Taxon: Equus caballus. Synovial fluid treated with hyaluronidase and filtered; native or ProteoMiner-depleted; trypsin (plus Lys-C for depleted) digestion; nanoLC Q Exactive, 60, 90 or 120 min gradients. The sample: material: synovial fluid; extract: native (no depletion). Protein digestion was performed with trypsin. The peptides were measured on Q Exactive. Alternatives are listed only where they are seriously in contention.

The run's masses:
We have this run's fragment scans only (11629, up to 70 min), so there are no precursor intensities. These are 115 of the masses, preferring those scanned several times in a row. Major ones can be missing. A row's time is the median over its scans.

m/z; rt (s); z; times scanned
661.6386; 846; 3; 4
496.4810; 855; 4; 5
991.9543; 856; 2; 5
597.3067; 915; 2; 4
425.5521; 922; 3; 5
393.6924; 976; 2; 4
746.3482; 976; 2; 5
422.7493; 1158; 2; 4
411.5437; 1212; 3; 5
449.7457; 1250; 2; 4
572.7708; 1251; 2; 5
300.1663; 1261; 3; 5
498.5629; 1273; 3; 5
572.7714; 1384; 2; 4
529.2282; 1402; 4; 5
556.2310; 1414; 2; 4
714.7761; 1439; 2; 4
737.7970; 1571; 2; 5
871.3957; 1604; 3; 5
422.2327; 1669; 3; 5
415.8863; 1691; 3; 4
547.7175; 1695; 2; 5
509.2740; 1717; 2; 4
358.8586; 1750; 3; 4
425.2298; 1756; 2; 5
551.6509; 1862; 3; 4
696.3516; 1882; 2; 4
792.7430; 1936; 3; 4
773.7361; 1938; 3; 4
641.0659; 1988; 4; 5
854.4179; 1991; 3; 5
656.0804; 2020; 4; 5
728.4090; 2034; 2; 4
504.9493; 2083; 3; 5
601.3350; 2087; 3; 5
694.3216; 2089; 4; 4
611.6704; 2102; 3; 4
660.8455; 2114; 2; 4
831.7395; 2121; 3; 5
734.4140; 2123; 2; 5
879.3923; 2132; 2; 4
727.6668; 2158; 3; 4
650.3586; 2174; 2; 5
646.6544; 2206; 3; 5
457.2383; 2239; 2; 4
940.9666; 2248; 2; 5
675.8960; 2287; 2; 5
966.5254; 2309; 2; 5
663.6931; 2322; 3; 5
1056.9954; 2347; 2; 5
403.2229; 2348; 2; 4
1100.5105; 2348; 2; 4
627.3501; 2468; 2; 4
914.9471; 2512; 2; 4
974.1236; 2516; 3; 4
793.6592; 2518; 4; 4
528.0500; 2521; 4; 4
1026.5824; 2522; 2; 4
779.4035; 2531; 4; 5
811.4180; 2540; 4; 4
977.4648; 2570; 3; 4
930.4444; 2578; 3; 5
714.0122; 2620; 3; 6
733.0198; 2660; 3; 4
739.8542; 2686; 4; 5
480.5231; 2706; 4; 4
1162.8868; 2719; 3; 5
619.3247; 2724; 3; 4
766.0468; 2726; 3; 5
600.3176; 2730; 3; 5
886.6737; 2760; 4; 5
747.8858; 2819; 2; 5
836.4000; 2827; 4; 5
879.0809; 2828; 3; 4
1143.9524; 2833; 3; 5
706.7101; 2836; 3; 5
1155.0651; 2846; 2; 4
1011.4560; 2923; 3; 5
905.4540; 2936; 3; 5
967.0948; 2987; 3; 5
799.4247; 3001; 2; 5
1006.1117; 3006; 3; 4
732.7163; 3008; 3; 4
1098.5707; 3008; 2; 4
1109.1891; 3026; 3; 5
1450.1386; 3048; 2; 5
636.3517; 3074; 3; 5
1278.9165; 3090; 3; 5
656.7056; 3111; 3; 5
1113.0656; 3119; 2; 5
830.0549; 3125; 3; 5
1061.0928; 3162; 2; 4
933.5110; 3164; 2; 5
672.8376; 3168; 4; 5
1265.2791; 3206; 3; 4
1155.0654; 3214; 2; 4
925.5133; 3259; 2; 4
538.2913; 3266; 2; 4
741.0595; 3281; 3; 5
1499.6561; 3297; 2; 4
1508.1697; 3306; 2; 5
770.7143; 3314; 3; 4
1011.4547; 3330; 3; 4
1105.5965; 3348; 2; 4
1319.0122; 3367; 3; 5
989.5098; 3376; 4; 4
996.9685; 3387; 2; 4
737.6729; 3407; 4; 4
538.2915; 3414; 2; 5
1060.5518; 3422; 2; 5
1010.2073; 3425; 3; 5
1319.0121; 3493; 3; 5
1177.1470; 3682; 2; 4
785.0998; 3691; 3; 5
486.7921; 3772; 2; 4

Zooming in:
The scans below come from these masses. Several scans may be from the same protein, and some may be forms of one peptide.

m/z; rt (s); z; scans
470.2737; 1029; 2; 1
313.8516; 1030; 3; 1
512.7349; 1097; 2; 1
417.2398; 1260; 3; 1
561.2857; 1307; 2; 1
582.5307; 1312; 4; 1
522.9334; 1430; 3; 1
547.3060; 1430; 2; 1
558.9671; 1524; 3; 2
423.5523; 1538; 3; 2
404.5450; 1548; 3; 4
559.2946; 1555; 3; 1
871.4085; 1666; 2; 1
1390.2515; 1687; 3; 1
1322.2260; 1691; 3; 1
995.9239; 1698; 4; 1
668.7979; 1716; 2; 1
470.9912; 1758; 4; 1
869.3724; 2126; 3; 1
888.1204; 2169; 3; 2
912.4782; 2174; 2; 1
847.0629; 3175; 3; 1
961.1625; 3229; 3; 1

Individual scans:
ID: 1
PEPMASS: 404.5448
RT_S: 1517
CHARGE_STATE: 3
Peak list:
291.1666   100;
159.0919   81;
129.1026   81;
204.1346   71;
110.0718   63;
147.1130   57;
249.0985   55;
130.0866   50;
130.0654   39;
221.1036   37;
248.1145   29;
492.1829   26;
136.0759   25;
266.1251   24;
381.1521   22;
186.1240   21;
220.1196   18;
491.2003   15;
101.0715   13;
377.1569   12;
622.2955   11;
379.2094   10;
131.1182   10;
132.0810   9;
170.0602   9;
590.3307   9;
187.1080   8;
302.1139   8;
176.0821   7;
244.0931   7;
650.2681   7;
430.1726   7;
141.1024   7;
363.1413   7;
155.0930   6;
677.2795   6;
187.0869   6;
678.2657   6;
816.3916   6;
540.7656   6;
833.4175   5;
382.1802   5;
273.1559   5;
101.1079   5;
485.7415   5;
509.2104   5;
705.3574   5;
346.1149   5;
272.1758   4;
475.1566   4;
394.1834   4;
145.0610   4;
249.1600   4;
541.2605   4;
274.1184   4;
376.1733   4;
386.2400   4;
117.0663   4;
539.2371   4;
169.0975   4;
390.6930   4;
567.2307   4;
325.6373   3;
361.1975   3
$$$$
Putative peptide: IQHQDWLSGK
Conf.: 99%
Alternatives: -
Identified fragments: 101.0715 -> immonium Q; 101.1079 -> immonium K; 110.0718 -> immonium H; 117.0663 -> internal SG-CO; 129.1026 -> y1-H2O; 130.0866 -> y1-NH3; 145.0610 -> internal SG; 147.1130 -> y1; 159.0919 -> immonium W; 186.1240 -> y2-H2O; 187.1080 -> y2-NH3; 204.1346 -> y2; 244.0931 -> internal QD; 266.1251 -> internal QH; 273.1559 -> y3-H2O; 274.1184 -> internal DW-CO; 291.1666 -> y3; 302.1139 -> internal DW; 361.1975 -> b3-H2O; 379.2094 -> b3; 381.1521 -> internal HQD; 386.2400 -> y4-H2O; 394.1834 -> internal QHQ; 430.1726 -> internal QDW; 485.7415 -> y8(2+); 509.2104 -> internal QHQD; 540.7656 -> y9-H2O(2+); 541.2605 -> y9-NH3(2+); 567.2307 -> internal HQDW; 590.3307 -> y5; 622.2955 -> b5; 705.3574 -> y6; 816.3916 -> y7-NH3; 833.4175 -> y7

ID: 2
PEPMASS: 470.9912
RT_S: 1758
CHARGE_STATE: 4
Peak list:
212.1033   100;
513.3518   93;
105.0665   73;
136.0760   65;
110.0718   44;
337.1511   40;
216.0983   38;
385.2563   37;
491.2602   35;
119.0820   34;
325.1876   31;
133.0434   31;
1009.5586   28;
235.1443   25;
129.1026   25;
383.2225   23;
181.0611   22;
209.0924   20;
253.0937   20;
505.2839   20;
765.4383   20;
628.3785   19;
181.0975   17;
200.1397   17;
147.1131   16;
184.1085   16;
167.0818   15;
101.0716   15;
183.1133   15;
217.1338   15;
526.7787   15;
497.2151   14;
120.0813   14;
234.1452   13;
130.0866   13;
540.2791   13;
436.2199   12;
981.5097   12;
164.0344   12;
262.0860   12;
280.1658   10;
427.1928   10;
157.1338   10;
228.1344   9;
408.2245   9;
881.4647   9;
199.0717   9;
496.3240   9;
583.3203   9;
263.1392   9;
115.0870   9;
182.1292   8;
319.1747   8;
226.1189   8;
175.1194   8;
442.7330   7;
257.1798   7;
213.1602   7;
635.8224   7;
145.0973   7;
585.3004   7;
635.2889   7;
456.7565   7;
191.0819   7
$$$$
Putative peptide: SQPNLATC(cam)PFHDPLRK
Conf.: 99%
Alternatives: -
Identified fragments: 101.0716 -> immonium Q; 110.0718 -> immonium H; 120.0813 -> immonium F; 129.1026 -> y1-H2O; 130.0866 -> y1-NH3; 133.0434 -> immonium C(cam); 147.1131 -> y1; 199.0717 -> b2-NH3; 200.1397 -> y3-NH3(2+); 216.0983 -> b2; 257.1798 -> y4(2+); 325.1876 -> internal PNL; 383.2225 -> y6(2+); 427.1928 -> b4; 456.7565 -> y7(2+); 496.3240 -> y4-NH3; 497.2151 -> internal PFHD; 505.2839 -> y8(2+); 513.3518 -> y4; 540.2791 -> b5; 585.3004 -> y9(2+); 628.3785 -> y5; 635.8224 -> y10(2+); 765.4383 -> y6; 1009.5586 -> y8

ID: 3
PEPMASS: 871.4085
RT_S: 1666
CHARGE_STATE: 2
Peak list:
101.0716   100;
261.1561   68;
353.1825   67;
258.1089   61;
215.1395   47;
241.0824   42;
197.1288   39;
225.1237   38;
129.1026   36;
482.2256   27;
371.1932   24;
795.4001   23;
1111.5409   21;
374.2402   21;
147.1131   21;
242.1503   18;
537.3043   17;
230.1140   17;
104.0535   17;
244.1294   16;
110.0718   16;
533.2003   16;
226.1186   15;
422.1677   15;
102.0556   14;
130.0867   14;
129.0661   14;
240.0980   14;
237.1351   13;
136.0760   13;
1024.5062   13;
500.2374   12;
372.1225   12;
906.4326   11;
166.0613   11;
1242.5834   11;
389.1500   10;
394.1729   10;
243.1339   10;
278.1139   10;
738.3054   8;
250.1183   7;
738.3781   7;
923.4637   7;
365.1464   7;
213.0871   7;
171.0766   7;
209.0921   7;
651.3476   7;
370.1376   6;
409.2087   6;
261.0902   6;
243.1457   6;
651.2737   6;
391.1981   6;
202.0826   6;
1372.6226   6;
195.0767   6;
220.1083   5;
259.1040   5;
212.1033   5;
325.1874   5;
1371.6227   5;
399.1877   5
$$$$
Putative peptide: ELQEMSTQGSNYINK
Conf.: 99%
Alternatives: -
Identified fragments: 101.0716 -> immonium Q; 102.0556 -> a1; 104.0535 -> immonium M; 129.1026 -> y1-H2O; 130.0867 -> y1-NH3; 136.0760 -> immonium Y; 147.1131 -> y1; 202.0826 -> internal SN; 212.1033 -> internal TQ-H2O; 215.1395 -> a2; 225.1237 -> b2-H2O; 230.1140 -> internal TQ; 240.0980 -> internal QE-H2O; 242.1503 -> internal LQ; 243.1339 -> b2; 243.1457 -> y2-H2O; 244.1294 -> y2-NH3; 250.1183 -> internal NY-CO; 258.1089 -> internal QE; 259.1040 -> internal GSN; 261.0902 -> internal EM; 261.1561 -> y2; 278.1139 -> internal NY; 353.1825 -> b3-H2O; 365.1464 -> internal SNY; 371.1932 -> b3; 374.2402 -> y3; 389.1500 -> internal QEM; 391.1981 -> internal NYI; 422.1677 -> internal GSNY; 482.2256 -> b4-H2O; 500.2374 -> b4; 537.3043 -> y4; 651.3476 -> y5; 738.3781 -> y6; 795.4001 -> y7; 906.4326 -> y8-NH3; 923.4637 -> y8; 1024.5062 -> y9; 1111.5409 -> y10; 1242.5834 -> y11; 1371.6227 -> y12; 1372.6226 -> y12 iso1

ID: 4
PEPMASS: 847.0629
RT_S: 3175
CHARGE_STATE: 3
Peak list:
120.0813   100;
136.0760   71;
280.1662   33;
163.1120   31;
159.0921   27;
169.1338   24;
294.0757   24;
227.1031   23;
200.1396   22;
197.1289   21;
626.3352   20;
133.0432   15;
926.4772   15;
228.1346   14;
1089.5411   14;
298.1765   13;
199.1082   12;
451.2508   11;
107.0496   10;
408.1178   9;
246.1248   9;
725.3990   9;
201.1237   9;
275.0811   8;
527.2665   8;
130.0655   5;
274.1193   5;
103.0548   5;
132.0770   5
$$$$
Putative peptide: VPVGC(cam)LVSNYFPEPVTVSWNC(cam)D
Conf.: 90%
Alternatives: -
Identified fragments: 120.0813 -> immonium F; 133.0432 -> immonium C(cam); 136.0760 -> immonium Y; 159.0921 -> immonium W; 169.1338 -> a2; 197.1289 -> b2; 199.1082 -> internal PE-CO; 201.1237 -> internal VT; 227.1031 -> internal PE; 246.1248 -> internal SW-CO; 274.1193 -> internal SW; 275.0811 -> internal NC(cam); 280.1662 -> internal PVT-H2O; 294.0757 -> y2; 298.1765 -> internal PVT; 408.1178 -> y3; 527.2665 -> internal PVGC(cam)L; 626.3352 -> b6; 725.3990 -> b7; 926.4772 -> b9; 1089.5411 -> b10

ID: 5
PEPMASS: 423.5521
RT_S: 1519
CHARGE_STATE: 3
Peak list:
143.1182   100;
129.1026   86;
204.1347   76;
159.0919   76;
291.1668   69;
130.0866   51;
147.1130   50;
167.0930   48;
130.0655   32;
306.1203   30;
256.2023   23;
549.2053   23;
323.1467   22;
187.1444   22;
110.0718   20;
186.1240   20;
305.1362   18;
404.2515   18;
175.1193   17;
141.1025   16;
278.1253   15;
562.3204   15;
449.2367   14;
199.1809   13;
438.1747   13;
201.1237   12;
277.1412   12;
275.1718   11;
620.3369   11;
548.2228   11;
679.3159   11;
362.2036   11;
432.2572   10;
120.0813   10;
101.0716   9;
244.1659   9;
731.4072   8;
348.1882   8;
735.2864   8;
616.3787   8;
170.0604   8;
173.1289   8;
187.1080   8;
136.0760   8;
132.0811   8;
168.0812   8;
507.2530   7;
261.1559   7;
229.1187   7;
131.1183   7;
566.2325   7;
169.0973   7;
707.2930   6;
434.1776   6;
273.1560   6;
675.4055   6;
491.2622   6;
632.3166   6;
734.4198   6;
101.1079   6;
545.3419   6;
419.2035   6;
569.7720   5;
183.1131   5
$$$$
Relative to scan 1, this peptide measures about 57.02 Da heavier. The peaks in common include scan 1's y1, y2 and y3. Moved by the same mass: that scan's b5 to 679.3159.
Putative peptide: (cam)-IQHQDWLSGK
Conf.: 55%
Alternatives: IQH(cam)QDWLSGK [15%]
Identified fragments, taking the likeliest candidate: 101.0716 -> immonium Q; 101.1079 -> immonium K; 110.0718 -> immonium H; 129.1026 -> y1-H2O; 130.0866 -> y1-NH3; 143.1182 -> a1; 147.1130 -> y1; 159.0919 -> immonium W; 173.1289 -> internal LS-CO; 183.1131 -> internal LS-H2O; 186.1240 -> y2-H2O; 187.1080 -> y2-NH3; 201.1237 -> internal LS; 204.1347 -> y2; 273.1560 -> y3-H2O; 291.1668 -> y3; 404.2515 -> y4; 419.2035 -> b3-NH3; 679.3159 -> b5

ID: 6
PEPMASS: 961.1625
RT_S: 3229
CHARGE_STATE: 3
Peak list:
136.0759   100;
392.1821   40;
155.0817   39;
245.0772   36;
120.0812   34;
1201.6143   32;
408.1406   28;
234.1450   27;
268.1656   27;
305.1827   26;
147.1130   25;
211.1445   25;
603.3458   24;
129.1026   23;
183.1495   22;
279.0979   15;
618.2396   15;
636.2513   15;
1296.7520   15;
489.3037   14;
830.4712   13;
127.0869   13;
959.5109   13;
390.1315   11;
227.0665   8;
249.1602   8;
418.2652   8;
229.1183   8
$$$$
Putative peptide: EDYLDIYVFGVGPLVNQENINALASK
Conf.: 90%
Alternatives: -
Identified fragments: 120.0812 -> immonium F; 127.0869 -> internal GP-CO; 129.1026 -> y1-H2O; 136.0759 -> immonium Y; 147.1130 -> y1; 155.0817 -> internal GP; 183.1495 -> internal PL-CO; 211.1445 -> internal PL; 227.0665 -> b2-H2O; 229.1183 -> internal LD; 234.1450 -> y2; 245.0772 -> b2; 268.1656 -> internal GPL; 279.0979 -> internal DY; 305.1827 -> y3; 390.1315 -> b3-H2O; 392.1821 -> internal DYL; 408.1406 -> b3; 418.2652 -> y4; 489.3037 -> y5; 603.3458 -> y6; 618.2396 -> b5-H2O; 636.2513 -> b5; 830.4712 -> y8; 959.5109 -> y9; 1201.6143 -> y11

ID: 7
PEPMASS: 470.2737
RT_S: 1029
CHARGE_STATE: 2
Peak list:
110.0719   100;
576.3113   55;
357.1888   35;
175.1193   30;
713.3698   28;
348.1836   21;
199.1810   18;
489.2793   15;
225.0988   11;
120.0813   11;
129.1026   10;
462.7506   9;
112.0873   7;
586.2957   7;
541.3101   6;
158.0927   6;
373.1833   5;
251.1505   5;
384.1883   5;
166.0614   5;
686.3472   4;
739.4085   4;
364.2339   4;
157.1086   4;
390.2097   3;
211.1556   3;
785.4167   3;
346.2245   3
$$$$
Putative peptide: IIHSSVQR
Conf.: 95%
Alternatives: -
Identified fragments: 110.0719 -> immonium H; 112.0873 -> immonium R-NH3; 157.1086 -> y1-H2O; 158.0927 -> y1-NH3; 175.1193 -> y1; 199.1810 -> a2; 225.0988 -> internal HS; 251.1505 -> internal IH; 346.2245 -> b3-H2O; 348.1836 -> y6-H2O(2+); 357.1888 -> y6(2+); 364.2339 -> b3; 489.2793 -> y4; 576.3113 -> y5; 713.3698 -> y6

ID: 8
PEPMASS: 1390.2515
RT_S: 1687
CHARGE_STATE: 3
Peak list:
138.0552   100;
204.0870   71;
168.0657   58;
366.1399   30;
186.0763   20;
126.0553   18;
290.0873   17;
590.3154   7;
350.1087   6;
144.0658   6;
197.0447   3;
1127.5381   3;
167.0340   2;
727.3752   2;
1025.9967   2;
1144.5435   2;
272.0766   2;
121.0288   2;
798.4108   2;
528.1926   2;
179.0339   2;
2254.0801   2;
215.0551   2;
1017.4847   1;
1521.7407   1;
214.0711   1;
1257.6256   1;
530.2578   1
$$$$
Putative peptide: SSLNQTYIC(cam)SVAHPASSTK plus an N-glycan near 2118 Da; its composition is open
Conf.: 90%
Alternatives: -
Identified fragments: 138.0552 -> ox HexNAc fragment; 144.0658 -> ox HexNAc fragment; 168.0657 -> ox HexNAc-2H2O; 186.0763 -> ox HexNAc-H2O; 204.0870 -> ox HexNAc; 366.1399 -> ox HexHexNAc; 528.1926 -> ox Hex2HexNAc; 530.2578 -> b5; 590.3154 -> y6; 727.3752 -> y7; 798.4108 -> y8; 1025.9967 -> Y0(2+); 1127.5381 -> Y1(2+); 1144.5435 -> y11; 1257.6256 -> y12; 1521.7407 -> y14; 2254.0801 -> Y1

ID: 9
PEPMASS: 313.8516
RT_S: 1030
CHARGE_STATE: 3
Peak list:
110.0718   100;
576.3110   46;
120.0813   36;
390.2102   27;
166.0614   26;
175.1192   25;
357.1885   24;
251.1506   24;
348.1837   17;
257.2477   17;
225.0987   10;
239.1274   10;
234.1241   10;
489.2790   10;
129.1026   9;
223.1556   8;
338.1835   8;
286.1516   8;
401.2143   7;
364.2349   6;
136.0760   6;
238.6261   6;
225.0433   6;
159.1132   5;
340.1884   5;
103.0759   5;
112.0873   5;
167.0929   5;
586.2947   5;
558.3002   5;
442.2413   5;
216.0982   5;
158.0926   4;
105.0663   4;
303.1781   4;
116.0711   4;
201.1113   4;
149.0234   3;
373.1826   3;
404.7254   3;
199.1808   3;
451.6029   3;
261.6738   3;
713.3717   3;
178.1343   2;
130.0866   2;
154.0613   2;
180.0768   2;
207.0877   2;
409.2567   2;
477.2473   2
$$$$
The same neutral mass as scan 7, in a different charge state and at about the same time. Shared peaks include that scan's b3, y1, y4, y5, y6 and y6(2+).
Putative peptide: IIHSSVQR
Conf.: 95%
Alternatives: -
Identified fragments: 110.0718 -> immonium H; 112.0873 -> immonium R-NH3; 158.0926 -> y1-NH3; 175.1192 -> y1; 199.1808 -> a2; 207.0877 -> internal HS-H2O; 223.1556 -> internal IH-CO; 225.0987 -> internal HS; 251.1506 -> internal IH; 286.1516 -> y2-NH3; 303.1781 -> y2; 338.1835 -> internal IHS; 348.1837 -> y6-H2O(2+); 357.1885 -> y6(2+); 364.2349 -> b3; 404.7254 -> y7-H2O(2+); 489.2790 -> y4; 558.3002 -> y5-H2O; 576.3110 -> y5; 713.3717 -> y6

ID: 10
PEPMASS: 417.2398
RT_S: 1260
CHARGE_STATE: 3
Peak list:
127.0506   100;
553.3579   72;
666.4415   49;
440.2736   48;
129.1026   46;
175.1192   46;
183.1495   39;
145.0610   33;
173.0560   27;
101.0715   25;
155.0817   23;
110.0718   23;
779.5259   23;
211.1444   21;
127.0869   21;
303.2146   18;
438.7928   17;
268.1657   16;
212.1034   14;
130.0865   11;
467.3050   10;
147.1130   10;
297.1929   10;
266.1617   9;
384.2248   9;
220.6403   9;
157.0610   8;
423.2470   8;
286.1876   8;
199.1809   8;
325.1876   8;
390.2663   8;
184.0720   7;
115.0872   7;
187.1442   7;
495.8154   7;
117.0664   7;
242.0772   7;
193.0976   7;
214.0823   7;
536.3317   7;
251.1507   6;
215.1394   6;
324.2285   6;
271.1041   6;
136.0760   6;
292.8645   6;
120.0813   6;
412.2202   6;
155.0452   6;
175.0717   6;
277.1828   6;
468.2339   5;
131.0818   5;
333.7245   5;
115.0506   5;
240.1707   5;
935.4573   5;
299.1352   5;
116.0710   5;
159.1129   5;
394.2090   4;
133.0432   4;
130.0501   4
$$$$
Putative peptide: GDSGGPLIIHKR
Conf.: 99%
Alternatives: -
Identified fragments: 110.0718 -> immonium H; 115.0506 -> internal GG; 127.0869 -> internal GP-CO; 145.0610 -> a2; 155.0452 -> b2-H2O; 155.0817 -> internal GP; 173.0560 -> b2; 175.1192 -> y1; 183.1495 -> internal PL-CO; 211.1444 -> internal PL; 212.1034 -> internal GGP; 220.6403 -> y3(2+); 242.0772 -> b3-H2O; 251.1507 -> internal IH; 266.1617 -> internal HK; 268.1657 -> internal GPL; 277.1828 -> y4(2+); 286.1876 -> y2-NH3; 299.1352 -> internal SGGP; 303.2146 -> y2; 324.2285 -> internal PLI; 325.1876 -> internal GGPL; 333.7245 -> y5(2+); 390.2663 -> y6(2+); 423.2470 -> y3-NH3; 438.7928 -> y7(2+); 440.2736 -> y3; 467.3050 -> y8(2+); 495.8154 -> y9(2+); 536.3317 -> y4-NH3; 553.3579 -> y4; 666.4415 -> y5; 779.5259 -> y6

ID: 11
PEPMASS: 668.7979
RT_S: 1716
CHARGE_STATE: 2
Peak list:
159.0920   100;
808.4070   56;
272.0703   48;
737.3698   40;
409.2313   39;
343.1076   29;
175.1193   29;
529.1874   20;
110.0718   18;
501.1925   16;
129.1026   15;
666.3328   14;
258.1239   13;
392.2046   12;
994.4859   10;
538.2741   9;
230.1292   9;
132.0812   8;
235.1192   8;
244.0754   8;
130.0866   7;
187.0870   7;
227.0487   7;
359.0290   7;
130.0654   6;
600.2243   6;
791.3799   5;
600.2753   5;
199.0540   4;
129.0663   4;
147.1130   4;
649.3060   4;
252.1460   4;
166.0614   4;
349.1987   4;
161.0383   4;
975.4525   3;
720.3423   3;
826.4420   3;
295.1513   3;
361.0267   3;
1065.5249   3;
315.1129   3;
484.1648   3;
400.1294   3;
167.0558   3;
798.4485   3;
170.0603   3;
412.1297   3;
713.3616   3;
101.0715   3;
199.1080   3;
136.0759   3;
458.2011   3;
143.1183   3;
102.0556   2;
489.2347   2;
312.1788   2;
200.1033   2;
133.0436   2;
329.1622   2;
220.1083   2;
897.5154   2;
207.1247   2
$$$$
Putative peptide: C(cam)Q(-nh3)AWAAQEPHR
Conf.: 90%
Alternatives: -
Identified fragments: 101.0715 -> immonium Q; 102.0556 -> immonium E; 110.0718 -> immonium H; 133.0436 -> a1; 159.0920 -> immonium W; 175.1193 -> y1; 200.1033 -> internal AQ; 207.1247 -> internal PH-CO; 230.1292 -> internal AW-CO; 235.1192 -> internal PH; 244.0754 -> a2; 258.1239 -> internal AW; 272.0703 -> b2; 295.1513 -> y2-NH3; 312.1788 -> y2; 315.1129 -> a3; 329.1622 -> internal AWA; 343.1076 -> b3; 392.2046 -> y3-NH3; 409.2313 -> y3; 489.2347 -> y8-NH3(2+); 501.1925 -> a4; 529.1874 -> b4; 538.2741 -> y4; 600.2243 -> b5; 649.3060 -> y5-NH3; 666.3328 -> y5; 720.3423 -> y6-NH3; 737.3698 -> y6; 791.3799 -> y7-NH3; 808.4070 -> y7; 994.4859 -> y8; 1065.5249 -> y9

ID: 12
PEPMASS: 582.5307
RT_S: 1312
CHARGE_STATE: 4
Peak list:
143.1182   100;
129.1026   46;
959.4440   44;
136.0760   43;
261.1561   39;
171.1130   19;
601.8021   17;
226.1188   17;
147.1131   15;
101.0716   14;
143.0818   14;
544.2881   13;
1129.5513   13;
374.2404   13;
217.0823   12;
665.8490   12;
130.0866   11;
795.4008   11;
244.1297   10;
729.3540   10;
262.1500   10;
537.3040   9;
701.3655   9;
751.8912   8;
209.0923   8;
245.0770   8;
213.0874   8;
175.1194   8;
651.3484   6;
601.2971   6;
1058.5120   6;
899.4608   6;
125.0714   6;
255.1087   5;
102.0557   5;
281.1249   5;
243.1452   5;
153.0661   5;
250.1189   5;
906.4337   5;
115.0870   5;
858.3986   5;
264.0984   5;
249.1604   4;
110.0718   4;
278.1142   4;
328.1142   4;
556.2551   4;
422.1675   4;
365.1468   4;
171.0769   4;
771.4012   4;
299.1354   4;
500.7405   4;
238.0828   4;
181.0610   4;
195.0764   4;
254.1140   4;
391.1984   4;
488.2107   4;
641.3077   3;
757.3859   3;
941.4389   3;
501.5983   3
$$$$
Putative peptide: unidentified

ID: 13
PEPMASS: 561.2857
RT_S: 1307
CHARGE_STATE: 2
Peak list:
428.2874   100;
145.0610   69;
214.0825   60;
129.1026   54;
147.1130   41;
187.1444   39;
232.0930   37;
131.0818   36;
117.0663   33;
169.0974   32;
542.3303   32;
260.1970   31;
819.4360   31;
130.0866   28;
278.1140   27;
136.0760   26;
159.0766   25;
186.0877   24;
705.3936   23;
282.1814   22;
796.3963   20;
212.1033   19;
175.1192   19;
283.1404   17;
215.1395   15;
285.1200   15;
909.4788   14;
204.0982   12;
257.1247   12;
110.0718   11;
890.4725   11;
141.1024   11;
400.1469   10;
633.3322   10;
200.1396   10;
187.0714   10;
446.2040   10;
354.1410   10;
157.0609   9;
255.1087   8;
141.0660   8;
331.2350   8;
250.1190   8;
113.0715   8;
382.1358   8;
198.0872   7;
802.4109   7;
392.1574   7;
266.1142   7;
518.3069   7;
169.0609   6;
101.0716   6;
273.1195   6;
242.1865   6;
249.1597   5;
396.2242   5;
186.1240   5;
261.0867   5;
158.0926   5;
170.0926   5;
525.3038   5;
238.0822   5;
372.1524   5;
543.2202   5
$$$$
Putative peptide: SGSANYNPALK
Conf.: 99%
Alternatives: -
Identified fragments: 117.0663 -> a2; 129.1026 -> y1-H2O; 130.0866 -> y1-NH3; 131.0818 -> internal SA-CO; 136.0760 -> immonium Y; 141.0660 -> internal SA-H2O; 141.1024 -> internal PA-CO; 145.0610 -> b2; 147.1130 -> y1; 158.0926 -> internal AN-CO; 159.0766 -> internal SA; 169.0974 -> internal PA; 186.0877 -> internal AN; 204.0982 -> a3; 212.1033 -> internal NP; 214.0825 -> b3-H2O; 232.0930 -> b3; 242.1865 -> y2-H2O; 250.1190 -> internal NY-CO; 255.1087 -> internal SAN-H2O; 260.1970 -> y2; 273.1195 -> internal SAN; 278.1140 -> internal NY; 282.1814 -> internal PAL; 283.1404 -> internal NPA; 285.1200 -> b4-H2O; 331.2350 -> y3; 392.1574 -> internal NYN; 396.2242 -> internal NPAL; 400.1469 -> b5-NH3; 428.2874 -> y4; 446.2040 -> internal YNPA; 525.3038 -> y5-NH3; 542.3303 -> y5; 705.3936 -> y6; 802.4109 -> y7-NH3; 819.4360 -> y7; 890.4725 -> y8

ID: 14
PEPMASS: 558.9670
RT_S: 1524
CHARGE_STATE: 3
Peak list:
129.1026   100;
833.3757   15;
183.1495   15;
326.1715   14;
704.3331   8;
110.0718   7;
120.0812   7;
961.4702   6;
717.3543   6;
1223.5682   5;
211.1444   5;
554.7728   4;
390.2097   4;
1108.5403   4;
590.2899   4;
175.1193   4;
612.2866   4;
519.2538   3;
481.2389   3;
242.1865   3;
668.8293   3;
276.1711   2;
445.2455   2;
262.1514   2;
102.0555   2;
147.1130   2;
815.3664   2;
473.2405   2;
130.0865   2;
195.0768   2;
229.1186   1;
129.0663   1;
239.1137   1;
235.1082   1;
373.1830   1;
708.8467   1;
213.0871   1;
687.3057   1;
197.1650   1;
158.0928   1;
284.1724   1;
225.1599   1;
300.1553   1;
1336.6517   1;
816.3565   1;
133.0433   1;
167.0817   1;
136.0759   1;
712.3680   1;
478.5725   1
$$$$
Putative peptide: LKPLDFKENAEQSR
Conf.: 99%
Alternatives: -
Identified fragments: 102.0555 -> immonium E; 120.0812 -> immonium F; 158.0928 -> y1-NH3; 175.1193 -> y1; 225.1599 -> b2-NH3; 242.1865 -> b2; 262.1514 -> y2; 326.1715 -> internal PLD; 373.1830 -> y3-NH3; 390.2097 -> y3; 473.2405 -> internal PLDF; 478.5725 -> y12(3+); 481.2389 -> y8(2+); 519.2538 -> y4; 554.7728 -> y9(2+); 590.2899 -> y5; 612.2866 -> y10(2+); 668.8293 -> y11(2+); 687.3057 -> y6-NH3; 704.3331 -> y6; 708.8467 -> y12-NH3(2+); 717.3543 -> y12(2+); 815.3664 -> y7-H2O; 816.3565 -> y7-NH3; 833.3757 -> y7; 961.4702 -> y8; 1108.5403 -> y9; 1223.5682 -> y10; 1336.6517 -> y11

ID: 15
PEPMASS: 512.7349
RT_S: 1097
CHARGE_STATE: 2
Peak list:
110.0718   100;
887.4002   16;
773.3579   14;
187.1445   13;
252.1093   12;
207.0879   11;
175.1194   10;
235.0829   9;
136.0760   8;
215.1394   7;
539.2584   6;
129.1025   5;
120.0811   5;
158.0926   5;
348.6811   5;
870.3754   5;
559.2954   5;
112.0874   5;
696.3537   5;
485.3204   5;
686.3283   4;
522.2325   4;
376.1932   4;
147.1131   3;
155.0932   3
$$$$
Putative peptide: HNSFYGSGR
Conf.: 99%
Alternatives: -
Identified fragments: 110.0718 -> immonium H; 112.0874 -> immonium R-NH3; 120.0811 -> immonium F; 136.0760 -> immonium Y; 158.0926 -> y1-NH3; 175.1194 -> y1; 235.0829 -> b2-NH3; 252.1093 -> b2; 376.1932 -> y4; 522.2325 -> y5-NH3; 539.2584 -> y5; 686.3283 -> y6; 773.3579 -> y7; 870.3754 -> y8-NH3; 887.4002 -> y8

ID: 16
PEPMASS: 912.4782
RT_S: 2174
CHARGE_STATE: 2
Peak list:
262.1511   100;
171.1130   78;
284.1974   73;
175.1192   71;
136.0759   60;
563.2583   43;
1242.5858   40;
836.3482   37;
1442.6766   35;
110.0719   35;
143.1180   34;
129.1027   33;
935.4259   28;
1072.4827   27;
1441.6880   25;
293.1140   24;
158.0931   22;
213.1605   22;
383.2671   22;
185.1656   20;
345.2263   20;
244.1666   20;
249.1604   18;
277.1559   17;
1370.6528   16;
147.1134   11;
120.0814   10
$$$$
Putative peptide: AVLVAQGLHVASDWDSR
Conf.: 99%
Alternatives: -
Identified fragments: 110.0719 -> immonium H; 143.1180 -> a2; 158.0931 -> y1-NH3; 171.1130 -> b2; 175.1192 -> y1; 185.1656 -> internal VL-CO; 213.1605 -> internal VL; 262.1511 -> y2; 284.1974 -> b3; 383.2671 -> b4; 563.2583 -> y4; 836.3482 -> y7; 935.4259 -> y8; 1072.4827 -> y9; 1242.5858 -> y11; 1370.6528 -> y12; 1441.6880 -> y13

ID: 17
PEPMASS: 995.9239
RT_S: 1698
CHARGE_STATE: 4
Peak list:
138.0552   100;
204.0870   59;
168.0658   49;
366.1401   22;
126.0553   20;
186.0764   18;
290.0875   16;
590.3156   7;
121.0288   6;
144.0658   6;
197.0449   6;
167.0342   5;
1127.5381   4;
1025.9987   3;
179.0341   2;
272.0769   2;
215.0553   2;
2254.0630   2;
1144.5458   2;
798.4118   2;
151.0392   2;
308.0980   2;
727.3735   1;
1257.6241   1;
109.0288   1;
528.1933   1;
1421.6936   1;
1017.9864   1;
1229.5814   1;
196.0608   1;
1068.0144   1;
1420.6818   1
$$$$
Putative peptide: SSLN(HexNAc4Hex5NeuGc1)QTYIC(cam)SVAHPASSTK
Conf.: 90%
Alternatives: -
Identified fragments: 138.0552 -> ox HexNAc fragment; 144.0658 -> ox HexNAc fragment; 168.0658 -> ox HexNAc-2H2O; 186.0764 -> ox HexNAc-H2O; 204.0870 -> ox HexNAc; 290.0875 -> ox NeuGc-H2O; 308.0980 -> ox NeuGc; 366.1401 -> ox HexHexNAc; 528.1933 -> ox Hex2HexNAc; 590.3156 -> y6; 727.3735 -> y7; 798.4118 -> y8; 1025.9987 -> Y0(2+); 1127.5381 -> Y1(2+); 1144.5458 -> y11; 1257.6241 -> y12; 1420.6818 -> y13; 1421.6936 -> y13 iso1; 2254.0630 -> Y1

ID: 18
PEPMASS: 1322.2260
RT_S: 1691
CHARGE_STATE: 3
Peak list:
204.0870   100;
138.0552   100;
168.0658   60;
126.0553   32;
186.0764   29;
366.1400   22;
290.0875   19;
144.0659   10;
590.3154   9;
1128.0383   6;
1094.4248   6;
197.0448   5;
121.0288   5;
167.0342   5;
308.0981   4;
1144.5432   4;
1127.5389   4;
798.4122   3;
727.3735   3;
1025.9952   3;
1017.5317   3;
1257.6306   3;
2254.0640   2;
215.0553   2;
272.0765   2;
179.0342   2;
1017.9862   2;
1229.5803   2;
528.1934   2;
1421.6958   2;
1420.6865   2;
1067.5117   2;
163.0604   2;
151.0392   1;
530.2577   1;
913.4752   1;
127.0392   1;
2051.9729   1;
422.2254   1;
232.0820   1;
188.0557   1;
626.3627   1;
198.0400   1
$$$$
Putative peptide: SSLNQTYIC(cam)SVAHPASSTK plus an N-glycan near 1914 Da; its composition is open
Conf.: 90%
Alternatives: -
Identified fragments: 138.0552 -> ox HexNAc fragment; 144.0659 -> ox HexNAc fragment; 168.0658 -> ox HexNAc-2H2O; 186.0764 -> ox HexNAc-H2O; 204.0870 -> ox HexNAc; 366.1400 -> ox HexHexNAc; 422.2254 -> y4; 528.1934 -> ox Hex2HexNAc; 530.2577 -> b5; 590.3154 -> y6; 727.3735 -> y7; 798.4122 -> y8; 1025.9952 -> Y0(2+); 1127.5389 -> Y1(2+); 1128.0383 -> Y1(2+) iso1; 1144.5432 -> y11; 1257.6306 -> y12; 1420.6865 -> y13; 1421.6958 -> y13 iso1; 2254.0640 -> Y1

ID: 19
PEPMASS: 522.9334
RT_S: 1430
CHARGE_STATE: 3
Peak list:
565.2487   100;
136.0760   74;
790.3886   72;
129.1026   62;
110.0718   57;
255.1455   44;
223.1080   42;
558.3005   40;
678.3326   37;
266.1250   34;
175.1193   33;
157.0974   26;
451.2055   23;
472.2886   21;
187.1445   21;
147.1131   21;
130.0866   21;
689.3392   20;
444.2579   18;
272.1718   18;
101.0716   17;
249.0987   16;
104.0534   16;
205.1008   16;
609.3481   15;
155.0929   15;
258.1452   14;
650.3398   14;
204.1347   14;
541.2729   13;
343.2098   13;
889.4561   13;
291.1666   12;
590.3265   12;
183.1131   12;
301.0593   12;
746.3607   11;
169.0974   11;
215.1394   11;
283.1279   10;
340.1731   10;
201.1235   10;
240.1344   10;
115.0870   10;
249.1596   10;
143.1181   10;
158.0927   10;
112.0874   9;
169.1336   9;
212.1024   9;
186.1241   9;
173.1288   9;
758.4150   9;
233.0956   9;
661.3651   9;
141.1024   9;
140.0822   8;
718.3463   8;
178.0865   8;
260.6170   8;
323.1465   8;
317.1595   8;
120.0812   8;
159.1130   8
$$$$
Putative peptide: HQGQNLVTMNTAPR
Conf.: 99%
Alternatives: -
Identified fragments: 101.0716 -> immonium Q; 104.0534 -> immonium M; 110.0718 -> immonium H; 112.0874 -> immonium R-NH3; 141.1024 -> internal AP-CO; 158.0927 -> y1-NH3; 169.0974 -> internal AP; 173.1288 -> internal VT-CO; 175.1193 -> y1; 183.1131 -> internal VT-H2O; 201.1235 -> internal VT; 205.1008 -> internal TM-CO; 233.0956 -> internal TM; 249.0987 -> b2-NH3; 255.1455 -> y2-NH3; 266.1250 -> b2; 272.1718 -> y2; 283.1279 -> b5(2+); 323.1465 -> b3; 343.2098 -> y3; 444.2579 -> y4; 451.2055 -> b4; 541.2729 -> y5-NH3; 558.3005 -> y5; 565.2487 -> b5; 650.3398 -> a6; 678.3326 -> b6; 689.3392 -> y6; 790.3886 -> y7; 889.4561 -> y8

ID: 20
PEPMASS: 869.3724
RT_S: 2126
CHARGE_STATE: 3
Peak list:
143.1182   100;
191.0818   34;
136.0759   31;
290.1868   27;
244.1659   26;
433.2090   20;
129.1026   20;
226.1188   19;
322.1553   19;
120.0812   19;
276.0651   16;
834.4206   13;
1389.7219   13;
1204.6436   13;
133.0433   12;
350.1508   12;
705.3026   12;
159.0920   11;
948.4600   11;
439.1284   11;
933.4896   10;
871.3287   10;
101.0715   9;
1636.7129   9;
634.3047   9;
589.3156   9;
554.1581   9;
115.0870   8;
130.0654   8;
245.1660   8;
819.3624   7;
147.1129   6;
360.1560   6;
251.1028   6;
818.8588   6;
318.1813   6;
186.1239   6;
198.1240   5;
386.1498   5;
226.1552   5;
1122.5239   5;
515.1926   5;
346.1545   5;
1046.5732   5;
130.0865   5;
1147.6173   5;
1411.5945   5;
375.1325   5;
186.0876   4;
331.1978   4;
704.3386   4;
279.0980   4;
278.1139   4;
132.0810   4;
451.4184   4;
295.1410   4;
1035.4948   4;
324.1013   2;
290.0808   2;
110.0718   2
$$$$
Putative peptide: (cam)-LFDYC(cam)DVPQC(cam)ESSPFDC(cam)GKPK
Conf.: 70%
Alternatives: -
Identified fragments: 101.0715 -> immonium Q; 120.0812 -> immonium F; 129.1026 -> y1-H2O; 130.0865 -> y1-NH3; 133.0433 -> immonium C(cam); 136.0759 -> immonium Y; 143.1182 -> a1; 147.1129 -> y1; 186.1239 -> internal GK; 198.1240 -> internal PQ-CO; 226.1188 -> internal PQ; 226.1552 -> y2-H2O; 244.1659 -> y2; 251.1028 -> internal DY-CO; 276.0651 -> internal C(cam)D; 279.0980 -> internal DY; 290.0808 -> internal C(cam)E; 290.1868 -> a2; 318.1813 -> b2; 324.1013 -> internal YC(cam); 346.1545 -> internal C(cam)GK; 360.1560 -> internal PFD; 375.1325 -> internal C(cam)DV; 386.1498 -> internal PQC(cam); 433.2090 -> b3; 439.1284 -> internal DYC(cam); 515.1926 -> internal PQC(cam)E; 554.1581 -> internal DYC(cam)D; 589.3156 -> y5; 704.3386 -> y6; 705.3026 -> internal PFDC(cam)GK; 818.8588 -> y14(2+); 819.3624 -> y14(2+) iso1; 871.3287 -> b6; 948.4600 -> y8; 1035.4948 -> y9; 1122.5239 -> y10; 1411.5945 -> y12; 1636.7129 -> y14

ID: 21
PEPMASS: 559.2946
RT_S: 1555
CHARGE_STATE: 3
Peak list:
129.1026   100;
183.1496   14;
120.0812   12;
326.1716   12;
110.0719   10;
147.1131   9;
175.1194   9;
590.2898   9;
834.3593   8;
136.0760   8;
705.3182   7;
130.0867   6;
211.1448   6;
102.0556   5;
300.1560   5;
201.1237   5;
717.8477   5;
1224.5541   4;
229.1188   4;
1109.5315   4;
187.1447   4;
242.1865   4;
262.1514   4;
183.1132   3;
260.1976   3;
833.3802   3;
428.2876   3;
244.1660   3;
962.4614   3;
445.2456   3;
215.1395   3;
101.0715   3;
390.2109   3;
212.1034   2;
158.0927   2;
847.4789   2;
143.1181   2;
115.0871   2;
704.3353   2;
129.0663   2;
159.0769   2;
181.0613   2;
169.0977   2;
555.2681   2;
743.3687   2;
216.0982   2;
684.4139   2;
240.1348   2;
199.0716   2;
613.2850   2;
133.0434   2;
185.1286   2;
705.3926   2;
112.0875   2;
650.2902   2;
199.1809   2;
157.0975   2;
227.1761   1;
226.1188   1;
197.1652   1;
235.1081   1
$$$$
Relative to scan 14, the neutral mass is about 0.98 Da heavier. Shared peaks include that scan's b2, y1, y2, y3 and y5. Shifted by that mass, divided by the ion's charge: scan 14's y6 to 705.3182, y7 to 834.3593, y8 to 962.4614, y9 to 1109.5315, y9(2+) to 555.2681.
Putative peptide: LKPLDFKEN(deam)AEQSR
Conf.: 98%
Alternatives: -
Identified fragments: 101.0715 -> immonium Q; 102.0556 -> immonium E; 112.0875 -> immonium R-NH3; 120.0812 -> immonium F; 158.0927 -> y1-NH3; 175.1194 -> y1; 242.1865 -> b2; 262.1514 -> y2; 326.1716 -> internal PLD; 390.2109 -> y3; 555.2681 -> y9(2+); 590.2898 -> y5; 705.3182 -> y6; 717.8477 -> y12(2+); 834.3593 -> y7; 962.4614 -> y8; 1109.5315 -> y9; 1224.5541 -> y10

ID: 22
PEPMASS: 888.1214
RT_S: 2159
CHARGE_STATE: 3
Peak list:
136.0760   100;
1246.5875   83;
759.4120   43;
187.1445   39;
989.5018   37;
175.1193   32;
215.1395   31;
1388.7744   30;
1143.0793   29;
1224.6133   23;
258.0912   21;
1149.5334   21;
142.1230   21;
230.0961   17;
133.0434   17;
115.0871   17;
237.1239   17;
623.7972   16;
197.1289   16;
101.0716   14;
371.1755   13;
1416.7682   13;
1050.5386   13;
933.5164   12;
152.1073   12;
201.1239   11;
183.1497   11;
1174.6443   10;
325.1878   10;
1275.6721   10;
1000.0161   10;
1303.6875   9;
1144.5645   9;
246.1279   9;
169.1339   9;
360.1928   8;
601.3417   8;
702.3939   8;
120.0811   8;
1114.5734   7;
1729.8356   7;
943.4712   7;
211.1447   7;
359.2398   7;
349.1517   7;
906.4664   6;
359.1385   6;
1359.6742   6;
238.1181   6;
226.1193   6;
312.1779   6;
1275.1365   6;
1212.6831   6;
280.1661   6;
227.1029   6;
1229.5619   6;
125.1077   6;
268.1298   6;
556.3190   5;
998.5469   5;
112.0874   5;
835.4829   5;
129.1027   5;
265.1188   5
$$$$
Putative peptide: LTYGQTLRPIC(cam)LPC(cam)TEGTNQALR
Conf.: 99%
Alternatives: -
Identified fragments: 101.0716 -> immonium Q; 112.0874 -> immonium R-NH3; 133.0434 -> immonium C(cam); 136.0760 -> immonium Y; 175.1193 -> y1; 183.1497 -> internal PI-CO; 187.1445 -> a2; 197.1289 -> b2-H2O; 211.1447 -> internal PI; 215.1395 -> b2; 230.0961 -> internal PC(cam)-CO; 237.1239 -> internal TY-CO; 258.0912 -> internal PC(cam); 265.1188 -> internal TY; 349.1517 -> internal YGQ; 359.1385 -> internal PC(cam)T; 359.2398 -> y3; 360.1928 -> b3-H2O; 371.1755 -> internal PIC(cam); 601.3417 -> y5; 623.7972 -> y11(2+); 702.3939 -> y6; 759.4120 -> y7; 933.5164 -> b8; 943.4712 -> y16(2+); 989.5018 -> y9; 1000.0161 -> y17(2+); 1050.5386 -> y18(2+); 1114.5734 -> y19(2+); 1143.0793 -> y20(2+); 1149.5334 -> y10; 1224.6133 -> y21(2+); 1229.5619 -> y11-NH3; 1246.5875 -> y11; 1275.1365 -> y22(2+); 1303.6875 -> b11; 1359.6742 -> y12; 1388.7744 -> a12; 1416.7682 -> b12; 1729.8356 -> y15

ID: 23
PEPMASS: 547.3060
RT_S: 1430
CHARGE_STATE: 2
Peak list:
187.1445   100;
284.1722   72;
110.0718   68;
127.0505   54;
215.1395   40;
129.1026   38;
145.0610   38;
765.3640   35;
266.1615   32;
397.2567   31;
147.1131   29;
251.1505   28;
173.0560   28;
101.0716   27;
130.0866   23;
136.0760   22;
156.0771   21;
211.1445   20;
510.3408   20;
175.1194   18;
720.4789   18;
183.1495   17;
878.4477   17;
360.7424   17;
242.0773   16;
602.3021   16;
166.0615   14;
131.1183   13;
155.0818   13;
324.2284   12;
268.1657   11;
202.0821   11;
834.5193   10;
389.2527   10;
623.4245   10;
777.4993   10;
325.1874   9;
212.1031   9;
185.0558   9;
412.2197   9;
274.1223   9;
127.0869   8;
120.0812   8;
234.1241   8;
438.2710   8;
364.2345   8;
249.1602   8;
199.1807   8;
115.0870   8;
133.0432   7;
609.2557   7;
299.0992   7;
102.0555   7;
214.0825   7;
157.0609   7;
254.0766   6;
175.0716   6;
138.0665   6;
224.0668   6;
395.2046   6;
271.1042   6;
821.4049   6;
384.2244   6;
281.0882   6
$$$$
Against scan 10, the neutral mass is about 156.10 Da lighter. Recurring here: scan 10's b2. Moved by the same mass: scan 10's y2 to 147.1131 (y1 here), y3 to 284.1722 (y2 here), y4 to 397.2567 (y3 here), y5 to 510.3408 (y4 here), y6 to 623.4245 (y5 here).
Putative peptide: GDSGGPLIIHK
Conf.: 99%
Alternatives: -
Identified fragments: 110.0718 -> immonium H; 129.1026 -> y1-H2O; 130.0866 -> y1-NH3; 145.0610 -> a2; 147.1131 -> y1; 173.0560 -> b2; 202.0821 -> internal SGG; 212.1031 -> internal GGP; 242.0773 -> b3-H2O; 266.1615 -> y2-H2O; 268.1657 -> internal GPL; 284.1722 -> y2; 299.0992 -> b4-H2O; 324.2284 -> internal PLI; 325.1874 -> internal GGPL; 360.7424 -> y6(2+); 364.2345 -> internal IIH; 389.2527 -> y7(2+); 397.2567 -> y3; 510.3408 -> y4; 623.4245 -> y5; 720.4789 -> y6; 777.4993 -> y7; 834.5193 -> y8

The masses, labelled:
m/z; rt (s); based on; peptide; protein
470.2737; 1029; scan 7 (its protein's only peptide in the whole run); IIHSSVQR; EMC1 (rests on one peptide)
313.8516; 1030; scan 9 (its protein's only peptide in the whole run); IIHSSVQR; EMC1 (rests on one peptide)
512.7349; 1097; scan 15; HNSFYGSGR; Xanthine dehydrogenase/oxidase (A0A3Q2H3V8)
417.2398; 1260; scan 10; GDSGGPLIIHKR; CFB
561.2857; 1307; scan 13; SGSANYNPALK; IGHM
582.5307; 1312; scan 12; unlabelled; -
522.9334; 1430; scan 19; HQGQNLVTMNTAPR; G6PC1
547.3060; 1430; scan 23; GDSGGPLIIHK; CFB
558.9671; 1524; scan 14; LKPLDFKENAEQSR; SERPINC1
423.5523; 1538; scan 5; (cam)-IQHQDWLSGK (uncertain); IGHM, if the peptide is right
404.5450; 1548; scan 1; IQHQDWLSGK; IGHM
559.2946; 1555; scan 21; LKPLDFKEN(deam)AEQSR; SERPINC1
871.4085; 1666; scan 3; ELQEMSTQGSNYINK; CLU
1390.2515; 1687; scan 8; SSLNQTYIC(cam)SVAHPASSTK with an N-glycan of about 2118 Da, composition not settled; IGHM
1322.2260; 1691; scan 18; SSLNQTYIC(cam)SVAHPASSTK with an N-glycan of about 1914 Da, composition not settled; IGHM
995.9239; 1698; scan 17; SSLN(HexNAc4Hex5NeuGc1)QTYIC(cam)SVAHPASSTK; IGHM
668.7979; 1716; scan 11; C(cam)Q(-nh3)AWAAQEPHR; PLG
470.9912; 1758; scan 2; SQPNLATC(cam)PFHDPLRK; CST3
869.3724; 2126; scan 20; (cam)-LFDYC(cam)DVPQC(cam)ESSPFDC(cam)GKPK (uncertain); PLG, if the peptide is right
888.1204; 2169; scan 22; LTYGQTLRPIC(cam)LPC(cam)TEGTNQALR; CFB
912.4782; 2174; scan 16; AVLVAQGLHVASDWDSR; SPP1
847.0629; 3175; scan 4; VPVGC(cam)LVSNYFPEPVTVSWNC(cam)D; IGHM
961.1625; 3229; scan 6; EDYLDIYVFGVGPLVNQENINALASK; CFB

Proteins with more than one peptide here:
- Scans 1, 4, 8, 13, 17 and 18: 4 peptides of Immunoglobulin heavy constant mu (IGHM, H9GZQ9). These scans cover residues 73-83, 152-173, 203-221 and 315-324 of its 525 residues. Scan 5 may belong here too.
- Scans 6, 10, 22 and 23: 4 peptides of Complement factor B (CFB, A0A3Q2IDD2). These scans cover residues 420-445, 586-608 and 701-712 of its 768 residues.